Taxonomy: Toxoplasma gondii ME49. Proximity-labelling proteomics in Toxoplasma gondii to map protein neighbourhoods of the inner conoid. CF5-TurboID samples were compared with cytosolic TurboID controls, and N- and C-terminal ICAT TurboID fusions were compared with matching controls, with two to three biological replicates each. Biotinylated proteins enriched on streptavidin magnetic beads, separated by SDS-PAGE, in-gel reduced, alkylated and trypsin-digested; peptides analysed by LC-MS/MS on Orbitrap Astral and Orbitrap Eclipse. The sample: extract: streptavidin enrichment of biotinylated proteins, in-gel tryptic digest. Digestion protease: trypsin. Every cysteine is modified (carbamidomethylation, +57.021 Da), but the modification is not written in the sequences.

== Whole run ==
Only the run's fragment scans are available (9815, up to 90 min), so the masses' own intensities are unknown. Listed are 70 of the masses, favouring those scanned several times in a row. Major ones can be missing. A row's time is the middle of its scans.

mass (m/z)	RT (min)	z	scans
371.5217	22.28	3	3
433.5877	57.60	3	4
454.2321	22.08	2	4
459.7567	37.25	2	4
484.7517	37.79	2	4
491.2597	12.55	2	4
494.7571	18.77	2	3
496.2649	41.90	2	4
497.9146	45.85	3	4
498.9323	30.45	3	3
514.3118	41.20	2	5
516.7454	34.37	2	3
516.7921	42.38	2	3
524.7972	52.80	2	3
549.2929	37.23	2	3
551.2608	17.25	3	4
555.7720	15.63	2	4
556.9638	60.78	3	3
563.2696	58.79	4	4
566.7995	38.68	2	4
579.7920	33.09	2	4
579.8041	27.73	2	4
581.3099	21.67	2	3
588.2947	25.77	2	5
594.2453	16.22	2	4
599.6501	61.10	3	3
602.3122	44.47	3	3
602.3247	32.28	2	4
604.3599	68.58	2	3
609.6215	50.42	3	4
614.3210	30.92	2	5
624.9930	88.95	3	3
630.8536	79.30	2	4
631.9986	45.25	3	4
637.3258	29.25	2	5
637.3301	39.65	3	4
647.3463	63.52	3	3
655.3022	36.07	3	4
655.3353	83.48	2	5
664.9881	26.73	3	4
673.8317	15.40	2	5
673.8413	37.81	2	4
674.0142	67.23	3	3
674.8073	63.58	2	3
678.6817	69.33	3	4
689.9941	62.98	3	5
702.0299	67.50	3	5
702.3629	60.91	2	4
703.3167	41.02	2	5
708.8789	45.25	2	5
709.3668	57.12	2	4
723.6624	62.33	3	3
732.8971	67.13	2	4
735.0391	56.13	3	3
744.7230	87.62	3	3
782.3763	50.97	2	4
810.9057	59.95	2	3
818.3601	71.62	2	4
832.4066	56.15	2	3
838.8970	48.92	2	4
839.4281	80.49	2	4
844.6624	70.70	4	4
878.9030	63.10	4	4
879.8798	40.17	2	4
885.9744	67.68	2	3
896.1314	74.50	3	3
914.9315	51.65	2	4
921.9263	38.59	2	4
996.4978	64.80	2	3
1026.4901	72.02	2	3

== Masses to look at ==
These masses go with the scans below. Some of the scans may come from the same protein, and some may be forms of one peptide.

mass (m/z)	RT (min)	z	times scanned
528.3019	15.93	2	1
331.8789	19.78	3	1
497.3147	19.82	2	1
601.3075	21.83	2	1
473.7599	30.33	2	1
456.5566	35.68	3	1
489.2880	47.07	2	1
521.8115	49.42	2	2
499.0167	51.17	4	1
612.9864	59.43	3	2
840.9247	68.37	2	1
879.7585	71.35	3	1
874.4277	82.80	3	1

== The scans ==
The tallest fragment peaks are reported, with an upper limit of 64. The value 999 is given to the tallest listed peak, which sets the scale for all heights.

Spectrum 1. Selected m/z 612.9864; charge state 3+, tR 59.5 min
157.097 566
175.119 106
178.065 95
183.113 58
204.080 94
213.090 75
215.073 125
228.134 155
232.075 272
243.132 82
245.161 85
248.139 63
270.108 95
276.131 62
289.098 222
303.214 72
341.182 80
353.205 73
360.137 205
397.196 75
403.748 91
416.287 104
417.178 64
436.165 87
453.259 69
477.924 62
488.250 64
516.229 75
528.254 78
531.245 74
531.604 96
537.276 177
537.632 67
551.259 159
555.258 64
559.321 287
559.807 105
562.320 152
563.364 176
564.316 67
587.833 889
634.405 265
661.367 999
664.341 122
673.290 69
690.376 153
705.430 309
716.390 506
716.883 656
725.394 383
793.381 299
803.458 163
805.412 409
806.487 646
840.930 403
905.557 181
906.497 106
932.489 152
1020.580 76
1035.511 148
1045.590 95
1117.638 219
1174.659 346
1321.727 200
Top hit: GVACQFGPDVTAAFLKR
Chance of being right: 99%
Competing matches: none
Protein: Serine/threonine-protein phosphatase T (TGME49_312200, A0A125YH76)
Fragment matches: 175.12 (y1), 303.21 (y2), 563.36 (y4), 634.41 (y5), 806.49 (y7), 403.75 (y7(2+)), 905.56 (y8), 1020.58 (y9), 1117.64 (y10), 559.32 (y10(2+)), 1174.66 (y11), 587.83 (y11(2+)), 1321.73 (y12), 661.37 (y12(2+)), 725.39 (y13(2+)), 805.41 (y14(2+)), 537.28 (y14(3+)), 840.93 (y15(2+)), 157.10 (b2), 228.13 (b3), 516.23 (b5), 716.39 (y13-H2O(2+)), 716.88 (y13-NH3(2+)), 204.08 (int(AC-CO)), 232.08 (int(AC)), 270.11 (int(GPD)), 289.10 (int(CQ)), 360.14 (int(ACQ)), 417.18 (int(FGPD)), 436.17 (int(CQF))

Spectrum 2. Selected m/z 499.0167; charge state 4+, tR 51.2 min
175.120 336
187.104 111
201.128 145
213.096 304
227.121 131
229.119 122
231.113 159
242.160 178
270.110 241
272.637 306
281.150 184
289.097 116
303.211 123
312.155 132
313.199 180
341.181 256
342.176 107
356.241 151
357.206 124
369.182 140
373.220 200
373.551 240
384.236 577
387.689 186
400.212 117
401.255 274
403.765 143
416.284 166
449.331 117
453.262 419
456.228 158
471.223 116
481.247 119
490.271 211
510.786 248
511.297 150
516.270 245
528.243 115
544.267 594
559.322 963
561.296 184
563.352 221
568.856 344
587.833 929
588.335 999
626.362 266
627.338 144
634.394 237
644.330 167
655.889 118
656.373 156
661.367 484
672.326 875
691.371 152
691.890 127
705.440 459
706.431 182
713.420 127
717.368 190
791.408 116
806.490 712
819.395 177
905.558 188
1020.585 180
Compared with scan 1, the neutral mass is about 156.10 Da heavier. Recurring here: that scan's y1, y2, y7, y8, y9, y10(2+), y11(2+) and y12(2+). Moved by the same mass: scan 1's b2 to 313.20 (b3 here), b3 to 384.24 (b4 here), b5 to 672.33 (b6 here).
Top hit: RGVACQFGPDVTAAFLKR
Chance of being right: 99%
Competing matches: none
Protein: Serine/threonine-protein phosphatase T (TGME49_312200, A0A125YH76)
Fragment matches: 175.12 (y1), 303.21 (y2), 705.44 (y6), 806.49 (y7), 905.56 (y8), 1020.59 (y9), 559.32 (y10(2+)), 373.22 (y10(3+)), 587.83 (y11(2+)), 661.37 (y12(2+)), 313.20 (b3), 384.24 (b4), 544.27 (b5), 272.64 (b5(2+)), 672.33 (b6), 819.40 (b7), 356.24 (a4), 516.27 (a5), 644.33 (a6), 270.11 (int(GPD)), 289.10 (int(CQ)), 312.16 (int(PDV)), 373.55 (y10(3+) iso1), 588.34 (y11(2+) iso1)

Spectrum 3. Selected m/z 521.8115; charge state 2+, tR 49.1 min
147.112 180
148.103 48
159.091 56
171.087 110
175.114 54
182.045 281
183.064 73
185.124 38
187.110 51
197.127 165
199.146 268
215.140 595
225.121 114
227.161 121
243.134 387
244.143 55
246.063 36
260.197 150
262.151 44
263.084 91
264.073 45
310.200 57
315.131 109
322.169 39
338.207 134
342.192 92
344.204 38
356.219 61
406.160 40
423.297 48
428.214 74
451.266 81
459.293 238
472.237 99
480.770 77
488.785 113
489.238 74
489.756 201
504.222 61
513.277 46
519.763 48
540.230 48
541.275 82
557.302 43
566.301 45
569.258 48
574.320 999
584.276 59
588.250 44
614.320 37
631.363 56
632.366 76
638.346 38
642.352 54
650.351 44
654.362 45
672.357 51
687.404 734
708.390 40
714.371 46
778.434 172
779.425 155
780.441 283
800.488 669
Top hit: ELLIDAQLK
Chance of being right: 99%
Competing matches: none
Protein: ATP-binding cassette sub-family F member 1 (TGME49_318710, A0A125YVQ4)
Fragment matches: 147.11 (y1), 260.20 (y2), 459.29 (y4), 574.32 (y5), 687.40 (y6), 344.20 (y6(2+)), 800.49 (y7), 243.13 (b2), 356.22 (b3), 225.12 (b2-H2O), 338.21 (b3-H2O), 215.14 (a2), 315.13 (int(DAQ)), 428.21 (int(IDAQ))

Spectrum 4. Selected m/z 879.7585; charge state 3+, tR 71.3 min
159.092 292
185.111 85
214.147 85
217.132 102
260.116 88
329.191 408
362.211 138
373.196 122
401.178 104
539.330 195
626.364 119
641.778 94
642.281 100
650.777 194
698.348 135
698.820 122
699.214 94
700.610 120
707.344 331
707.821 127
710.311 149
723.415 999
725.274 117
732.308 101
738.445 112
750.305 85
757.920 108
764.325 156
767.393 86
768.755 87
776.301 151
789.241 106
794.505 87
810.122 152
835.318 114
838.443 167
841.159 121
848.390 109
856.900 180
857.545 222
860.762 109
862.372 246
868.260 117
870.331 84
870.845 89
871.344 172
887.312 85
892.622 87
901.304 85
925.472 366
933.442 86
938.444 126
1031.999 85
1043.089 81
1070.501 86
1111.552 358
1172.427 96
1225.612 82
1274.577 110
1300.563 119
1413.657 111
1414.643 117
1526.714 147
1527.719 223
Top hit: DREPPDGGLM[Oxidation]TDLLWSDPSPLPGR
Chance of being right: 90%
Competing matches: none
Protein: Serine/threonine-protein phosphatase T (TGME49_312200, A0A125YH76)
Fragment matches: 329.19 (y3), 539.33 (y5), 626.36 (y6), 723.42 (y7), 362.21 (y7(2+)), 838.44 (y8), 925.47 (y9), 1111.55 (y10), 401.18 (b3), 710.31 (b6), 650.78 (b12(2+)), 1526.71 (b14), 856.90 (b15(2+)), 750.31 (b7-NH3), 641.78 (b12-H2O(2+)), 848.39 (b15-NH3(2+)), 159.09 (imm(W)), 642.28 (b12-H2O(2+) iso1), 1527.72 (b14 iso1)

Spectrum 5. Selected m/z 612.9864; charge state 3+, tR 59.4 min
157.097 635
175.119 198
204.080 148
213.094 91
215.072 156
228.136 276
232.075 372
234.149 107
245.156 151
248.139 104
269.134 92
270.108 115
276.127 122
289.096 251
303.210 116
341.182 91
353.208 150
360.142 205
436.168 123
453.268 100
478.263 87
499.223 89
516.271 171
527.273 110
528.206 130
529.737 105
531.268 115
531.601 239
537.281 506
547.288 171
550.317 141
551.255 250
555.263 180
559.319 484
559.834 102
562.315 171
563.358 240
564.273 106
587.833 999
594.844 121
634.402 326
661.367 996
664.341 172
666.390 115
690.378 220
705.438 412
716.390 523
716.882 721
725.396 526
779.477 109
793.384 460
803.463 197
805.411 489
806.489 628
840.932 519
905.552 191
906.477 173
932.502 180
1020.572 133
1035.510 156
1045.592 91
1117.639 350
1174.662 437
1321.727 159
Same precursor as scan 1 and at about the same time. Shared peaks include that scan's y10(2+), y11, y11(2+), y12, y12(2+), y13(2+), y14(2+) and y15(2+).
Top hit: GVACQFGPDVTAAFLKR
Chance of being right: 99%
Competing matches: none
Protein: Serine/threonine-protein phosphatase T (TGME49_312200, A0A125YH76)
Fragment matches: 175.12 (y1), 303.21 (y2), 563.36 (y4), 634.40 (y5), 705.44 (y6), 806.49 (y7), 905.55 (y8), 1020.57 (y9), 1117.64 (y10), 559.32 (y10(2+)), 1174.66 (y11), 587.83 (y11(2+)), 1321.73 (y12), 661.37 (y12(2+)), 725.40 (y13(2+)), 805.41 (y14(2+)), 840.93 (y15(2+)), 157.10 (b2), 228.14 (b3), 550.32 (y10-H2O(2+)), 716.39 (y13-H2O(2+)), 716.88 (y13-NH3(2+)), 204.08 (int(AC-CO)), 232.08 (int(AC)), 270.11 (int(GPD)), 289.10 (int(CQ)), 436.17 (int(CQF))

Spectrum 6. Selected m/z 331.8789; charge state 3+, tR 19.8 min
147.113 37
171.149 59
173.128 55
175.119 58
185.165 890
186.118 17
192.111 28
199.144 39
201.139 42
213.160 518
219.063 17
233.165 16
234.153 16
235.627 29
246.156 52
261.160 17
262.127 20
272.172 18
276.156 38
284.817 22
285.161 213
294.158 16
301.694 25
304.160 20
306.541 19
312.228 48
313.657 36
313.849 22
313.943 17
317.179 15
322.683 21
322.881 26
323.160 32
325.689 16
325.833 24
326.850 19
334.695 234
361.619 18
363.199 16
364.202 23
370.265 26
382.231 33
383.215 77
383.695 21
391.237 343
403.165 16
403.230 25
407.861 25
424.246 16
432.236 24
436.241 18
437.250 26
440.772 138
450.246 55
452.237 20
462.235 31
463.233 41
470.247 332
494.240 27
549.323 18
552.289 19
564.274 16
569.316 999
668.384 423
Top hit: IVIVVSHAR
Chance of being right: 99%
Competing matches: none
Protein: ATP-binding cassette sub-family F member 1 (TGME49_318710, A0A125YVQ4)
Fragment matches: 175.12 (y1), 246.16 (y2), 383.22 (y3), 192.11 (y3(2+)), 470.25 (y4), 235.63 (y4(2+)), 569.32 (y5), 285.16 (y5(2+)), 668.38 (y6), 334.70 (y6(2+)), 391.24 (y7(2+)), 261.16 (y7(3+)), 440.77 (y8(2+)), 213.16 (b2), 452.24 (y4-H2O), 552.29 (y5-NH3), 276.16 (y5-H2O(2+)), 325.69 (y6-H2O(2+)), 382.23 (y7-H2O(2+)), 185.17 (a2), 171.15 (int(VV-CO)), 199.14 (int(VV)), 312.23 (int(VIV))

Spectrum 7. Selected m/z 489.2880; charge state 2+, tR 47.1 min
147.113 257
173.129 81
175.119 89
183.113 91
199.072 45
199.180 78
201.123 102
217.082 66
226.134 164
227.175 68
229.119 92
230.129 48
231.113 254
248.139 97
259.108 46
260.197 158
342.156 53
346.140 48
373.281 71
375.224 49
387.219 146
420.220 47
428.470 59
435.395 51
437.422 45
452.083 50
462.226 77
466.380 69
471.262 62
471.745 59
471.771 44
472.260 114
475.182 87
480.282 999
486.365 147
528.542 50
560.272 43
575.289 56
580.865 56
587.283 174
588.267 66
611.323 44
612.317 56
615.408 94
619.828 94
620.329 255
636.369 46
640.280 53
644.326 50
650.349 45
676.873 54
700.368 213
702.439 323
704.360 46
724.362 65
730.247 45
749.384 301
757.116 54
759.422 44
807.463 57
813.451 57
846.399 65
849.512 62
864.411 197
Top hit: QFSELLIK
Chance of being right: 99%
Competing matches: none
Protein: Uncharacterized protein (TGME49_279380, A0A125YTY2)
Fragment matches: 147.11 (y1), 260.20 (y2), 373.28 (y3), 486.37 (y4), 615.41 (y5), 702.44 (y6), 849.51 (y7), 259.11 (b2-NH3), 346.14 (b3-NH3), 475.18 (b4-NH3), 587.28 (b5-H2O), 588.27 (b5-NH3), 700.37 (b6-H2O), 813.45 (b7-H2O), 248.14 (a2), 480.28 (p-H2O(2+)), 199.07 (int(SE-H2O)), 199.18 (int(LL-CO)), 217.08 (int(SE)), 227.18 (int(LL))

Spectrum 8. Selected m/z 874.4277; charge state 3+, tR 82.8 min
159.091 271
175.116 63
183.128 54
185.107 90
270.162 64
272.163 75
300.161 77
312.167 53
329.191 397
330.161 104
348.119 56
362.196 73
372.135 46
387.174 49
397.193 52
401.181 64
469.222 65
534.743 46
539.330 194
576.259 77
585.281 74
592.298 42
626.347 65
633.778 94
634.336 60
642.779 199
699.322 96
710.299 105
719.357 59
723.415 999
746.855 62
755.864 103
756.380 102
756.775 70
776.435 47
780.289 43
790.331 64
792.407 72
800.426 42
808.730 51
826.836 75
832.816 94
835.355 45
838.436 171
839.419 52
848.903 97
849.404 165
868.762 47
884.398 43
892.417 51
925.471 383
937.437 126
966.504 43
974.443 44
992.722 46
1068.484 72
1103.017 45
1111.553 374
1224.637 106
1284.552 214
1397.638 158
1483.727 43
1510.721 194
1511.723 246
Relative to scan 4, the neutral mass is about 15.99 Da lighter. Recurring here: that scan's b3, y3, y5, y7, y8, y9 and y10. Shifted by that mass, divided by the ion's charge: scan 4's b12(2+) to 642.78, b14 to 1510.72, b15(2+) to 848.90.
Top hit: DREPPDGGLMTDLLWSDPSPLPGR
Chance of being right: 99%
Competing matches: none
Protein: Serine/threonine-protein phosphatase T (TGME49_312200, A0A125YH76)
Fragment matches: 175.12 (y1), 329.19 (y3), 539.33 (y5), 723.42 (y7), 838.44 (y8), 925.47 (y9), 1111.55 (y10), 1224.64 (y11), 401.18 (b3), 937.44 (b9), 469.22 (b9(2+)), 1068.48 (b10), 534.74 (b10(2+)), 1284.55 (b12), 642.78 (b12(2+)), 1397.64 (b13), 699.32 (b13(2+)), 1510.72 (b14), 755.86 (b14(2+)), 848.90 (b15(2+)), 892.42 (b16(2+)), 312.17 (y3-NH3), 576.26 (b11-H2O(2+)), 633.78 (b12-H2O(2+)), 746.86 (b14-H2O(2+)), 159.09 (imm(W)), 849.40 (b15(2+) iso1), 1511.72 (b14 iso1)

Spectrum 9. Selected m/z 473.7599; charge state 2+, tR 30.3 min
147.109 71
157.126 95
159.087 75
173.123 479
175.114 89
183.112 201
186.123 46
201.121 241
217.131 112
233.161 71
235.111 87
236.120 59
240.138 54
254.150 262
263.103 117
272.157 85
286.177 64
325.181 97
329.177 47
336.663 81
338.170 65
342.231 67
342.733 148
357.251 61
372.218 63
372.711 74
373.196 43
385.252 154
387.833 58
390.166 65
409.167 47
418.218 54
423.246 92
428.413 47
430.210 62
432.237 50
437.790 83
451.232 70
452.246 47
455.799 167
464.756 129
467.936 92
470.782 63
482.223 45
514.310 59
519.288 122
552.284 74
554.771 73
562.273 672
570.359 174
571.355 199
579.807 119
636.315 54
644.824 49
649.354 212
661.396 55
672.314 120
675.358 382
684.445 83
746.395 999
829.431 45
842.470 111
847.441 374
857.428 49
Top hit: VTALSGGWR
Chance of being right: 99%
Competing matches: none
Protein: ATP-binding cassette sub-family F member 1 (TGME49_318710, A0A125YVQ4)
Fragment matches: 418.22 (y3), 562.27 (y5), 675.36 (y6), 746.40 (y7), 847.44 (y8), 201.12 (b2), 272.16 (b3), 385.25 (b4), 329.18 (y6-H2O(2+)), 829.43 (y8-H2O), 183.11 (b2-H2O), 254.15 (b3-H2O), 357.25 (a4), 464.76 (p-H2O(2+)), 286.18 (int(TAL))

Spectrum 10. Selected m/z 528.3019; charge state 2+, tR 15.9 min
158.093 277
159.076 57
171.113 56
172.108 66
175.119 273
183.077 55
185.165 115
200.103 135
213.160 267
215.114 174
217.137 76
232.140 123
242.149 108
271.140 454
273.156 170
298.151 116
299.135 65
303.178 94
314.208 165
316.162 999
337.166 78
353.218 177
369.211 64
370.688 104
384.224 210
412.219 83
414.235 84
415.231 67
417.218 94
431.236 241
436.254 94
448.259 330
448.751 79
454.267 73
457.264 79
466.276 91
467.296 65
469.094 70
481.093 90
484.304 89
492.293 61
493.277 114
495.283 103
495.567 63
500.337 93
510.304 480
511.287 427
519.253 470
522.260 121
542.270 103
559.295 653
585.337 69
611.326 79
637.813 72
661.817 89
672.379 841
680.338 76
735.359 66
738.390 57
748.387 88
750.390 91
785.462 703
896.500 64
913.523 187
Top hit: AAQLLQQQR
Chance of being right: 99%
Competing matches: none
Protein: ATP-binding cassette sub-family F member 1 (TGME49_318710, A0A125YVQ4)
Fragment matches: 175.12 (y1), 303.18 (y2), 431.24 (y3), 559.30 (y4), 672.38 (y5), 785.46 (y6), 913.52 (y7), 457.26 (y7(2+)), 271.14 (b3), 384.22 (b4), 158.09 (y1-NH3), 542.27 (y4-NH3), 896.50 (y7-NH3), 448.75 (y7-NH3(2+))

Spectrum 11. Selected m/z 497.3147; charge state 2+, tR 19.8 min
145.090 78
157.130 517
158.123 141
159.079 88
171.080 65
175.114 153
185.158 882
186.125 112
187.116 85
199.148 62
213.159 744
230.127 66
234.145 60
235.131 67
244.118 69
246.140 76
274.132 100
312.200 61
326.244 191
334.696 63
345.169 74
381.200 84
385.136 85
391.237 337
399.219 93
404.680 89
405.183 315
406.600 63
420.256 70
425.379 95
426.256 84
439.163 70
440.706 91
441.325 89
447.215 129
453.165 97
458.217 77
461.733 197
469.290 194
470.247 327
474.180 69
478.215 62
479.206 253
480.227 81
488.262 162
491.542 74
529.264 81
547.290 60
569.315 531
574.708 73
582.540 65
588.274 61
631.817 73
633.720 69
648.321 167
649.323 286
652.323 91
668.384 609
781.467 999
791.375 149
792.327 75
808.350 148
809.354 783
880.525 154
Same neutral mass as scan 6, in a different charge state and at about the same time. Shared peaks include that scan's b2, y4, y5, y6, y6(2+) and y7(2+).
Top hit: IVIVVSHAR
Chance of being right: 99%
Competing matches: none
Protein: ATP-binding cassette sub-family F member 1 (TGME49_318710, A0A125YVQ4)
Fragment matches: 470.25 (y4), 569.32 (y5), 668.38 (y6), 334.70 (y6(2+)), 781.47 (y7), 391.24 (y7(2+)), 213.16 (b2), 326.24 (b3)

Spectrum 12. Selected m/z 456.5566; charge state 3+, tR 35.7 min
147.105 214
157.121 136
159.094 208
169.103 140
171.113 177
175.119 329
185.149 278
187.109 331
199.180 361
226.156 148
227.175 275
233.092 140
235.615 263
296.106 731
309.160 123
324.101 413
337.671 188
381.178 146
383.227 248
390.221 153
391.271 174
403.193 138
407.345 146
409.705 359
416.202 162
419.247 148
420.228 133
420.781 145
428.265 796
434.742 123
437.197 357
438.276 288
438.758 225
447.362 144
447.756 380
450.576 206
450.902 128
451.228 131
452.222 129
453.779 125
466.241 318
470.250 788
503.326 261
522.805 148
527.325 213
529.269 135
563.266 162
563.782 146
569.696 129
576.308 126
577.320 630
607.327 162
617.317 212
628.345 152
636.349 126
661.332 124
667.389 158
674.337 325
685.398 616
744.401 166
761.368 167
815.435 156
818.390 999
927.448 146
Top hit: CYLIGSGFSAHR
Chance of being right: 99%
Competing matches: none
Protein: Micronemal protein 4 (MIC4, Q9XZH7)
Fragment matches: 175.12 (y1), 470.25 (y4), 617.32 (y5), 309.16 (y5(2+)), 674.34 (y6), 337.67 (y6(2+)), 761.37 (y7), 818.39 (y8), 466.24 (y9(2+)), 324.10 (b2), 296.11 (a2)

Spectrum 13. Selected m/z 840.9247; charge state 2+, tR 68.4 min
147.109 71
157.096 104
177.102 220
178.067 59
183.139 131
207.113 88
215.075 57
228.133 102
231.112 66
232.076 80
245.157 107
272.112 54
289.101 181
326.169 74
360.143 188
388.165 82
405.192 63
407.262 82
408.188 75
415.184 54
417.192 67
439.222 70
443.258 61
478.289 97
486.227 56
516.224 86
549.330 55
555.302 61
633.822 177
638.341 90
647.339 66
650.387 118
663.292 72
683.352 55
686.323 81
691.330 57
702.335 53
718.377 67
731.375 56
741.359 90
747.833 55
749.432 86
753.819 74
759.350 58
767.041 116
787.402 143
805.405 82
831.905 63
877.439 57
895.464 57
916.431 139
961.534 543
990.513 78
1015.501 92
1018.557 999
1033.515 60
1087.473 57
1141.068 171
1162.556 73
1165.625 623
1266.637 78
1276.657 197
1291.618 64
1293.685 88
Relative to scan 1, this peptide measures about 156.10 Da lighter. The peaks in common include that scan's b2, b3 and b5. Moved by the same mass: scan 1's y4 to 407.26 (y3 here), y7 to 650.39 (y6 here), y10 to 961.53 (y9 here), y11 to 1018.56 (y10 here), y12 to 1165.63 (y11 here).
Top hit: GVACQFGPDVTAAFLK
Chance of being right: 99%
Competing matches: none
Protein: Serine/threonine-protein phosphatase T (TGME49_312200, A0A125YH76)
Fragment matches: 407.26 (y3), 650.39 (y6), 961.53 (y9), 1018.56 (y10), 1165.63 (y11), 1293.69 (y12), 157.10 (b2), 228.13 (b3), 388.17 (b4), 516.22 (b5), 663.29 (b6), 1276.66 (y12-NH3), 638.34 (y12-H2O(2+)), 232.08 (int(AC))

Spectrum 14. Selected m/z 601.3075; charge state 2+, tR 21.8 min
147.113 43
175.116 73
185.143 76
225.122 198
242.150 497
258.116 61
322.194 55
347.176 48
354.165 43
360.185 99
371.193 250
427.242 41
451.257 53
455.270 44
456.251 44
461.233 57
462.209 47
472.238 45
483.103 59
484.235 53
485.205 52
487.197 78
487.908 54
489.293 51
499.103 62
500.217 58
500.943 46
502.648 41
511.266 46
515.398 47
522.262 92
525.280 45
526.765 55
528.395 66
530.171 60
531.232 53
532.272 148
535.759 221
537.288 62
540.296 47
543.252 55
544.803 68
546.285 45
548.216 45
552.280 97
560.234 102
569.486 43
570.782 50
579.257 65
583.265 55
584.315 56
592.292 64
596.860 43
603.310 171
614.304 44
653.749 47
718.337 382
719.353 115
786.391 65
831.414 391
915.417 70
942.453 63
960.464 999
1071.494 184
Top hit: LQEIDAANAEK
Chance of being right: 99%
Competing matches: none
Protein: ATP-binding cassette sub-family F member 1 (TGME49_318710, A0A125YVQ4)
Fragment matches: 147.11 (y1), 461.23 (y4), 532.27 (y5), 603.31 (y6), 718.34 (y7), 831.41 (y8), 960.46 (y9), 242.15 (b2), 371.19 (b3), 942.45 (y9-H2O), 1071.49 (y10-NH3), 535.76 (y10-H2O(2+)), 225.12 (b2-NH3), 354.17 (b3-NH3)

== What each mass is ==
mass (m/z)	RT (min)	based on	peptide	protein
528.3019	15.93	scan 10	AAQLLQQQR	ATP-binding cassette sub-family F member 1 (A0A125YVQ4)
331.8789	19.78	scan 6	IVIVVSHAR	ATP-binding cassette sub-family F member 1 (A0A125YVQ4)
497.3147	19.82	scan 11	IVIVVSHAR	ATP-binding cassette sub-family F member 1 (A0A125YVQ4)
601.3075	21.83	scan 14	LQEIDAANAEK	ATP-binding cassette sub-family F member 1 (A0A125YVQ4)
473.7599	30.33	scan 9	VTALSGGWR	ATP-binding cassette sub-family F member 1 (A0A125YVQ4)
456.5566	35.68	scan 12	CYLIGSGFSAHR	MIC4
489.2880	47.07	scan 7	QFSELLIK	Uncharacterized protein (A0A125YTY2)
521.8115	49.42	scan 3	ELLIDAQLK	ATP-binding cassette sub-family F member 1 (A0A125YVQ4)
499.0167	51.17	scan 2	RGVACQFGPDVTAAFLKR	Serine/threonine-protein phosphatase T (A0A125YH76)
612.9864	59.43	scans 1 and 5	GVACQFGPDVTAAFLKR	Serine/threonine-protein phosphatase T (A0A125YH76)
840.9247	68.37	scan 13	GVACQFGPDVTAAFLK	Serine/threonine-protein phosphatase T (A0A125YH76)
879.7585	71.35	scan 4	DREPPDGGLM[Oxidation]TDLLWSDPSPLPGR	Serine/threonine-protein phosphatase T (A0A125YH76)
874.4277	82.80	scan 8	DREPPDGGLMTDLLWSDPSPLPGR	Serine/threonine-protein phosphatase T (A0A125YH76)

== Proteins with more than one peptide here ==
- Scans 1, 2, 4, 5, 8 and 13: 4 peptides of Serine/threonine-protein phosphatase T (TGME49_312200, A0A125YH76). These scans cover residues 423-446 and 451-468 of its 548 residues.
- Scans 3, 6, 9, 10, 11 and 14: 5 peptides of ATP-binding cassette sub-family F member 1 (TGME49_318710, A0A125YVQ4). These scans cover residues 235-243, 337-347, 367-375, 431-439 and 472-480 of its 811 residues.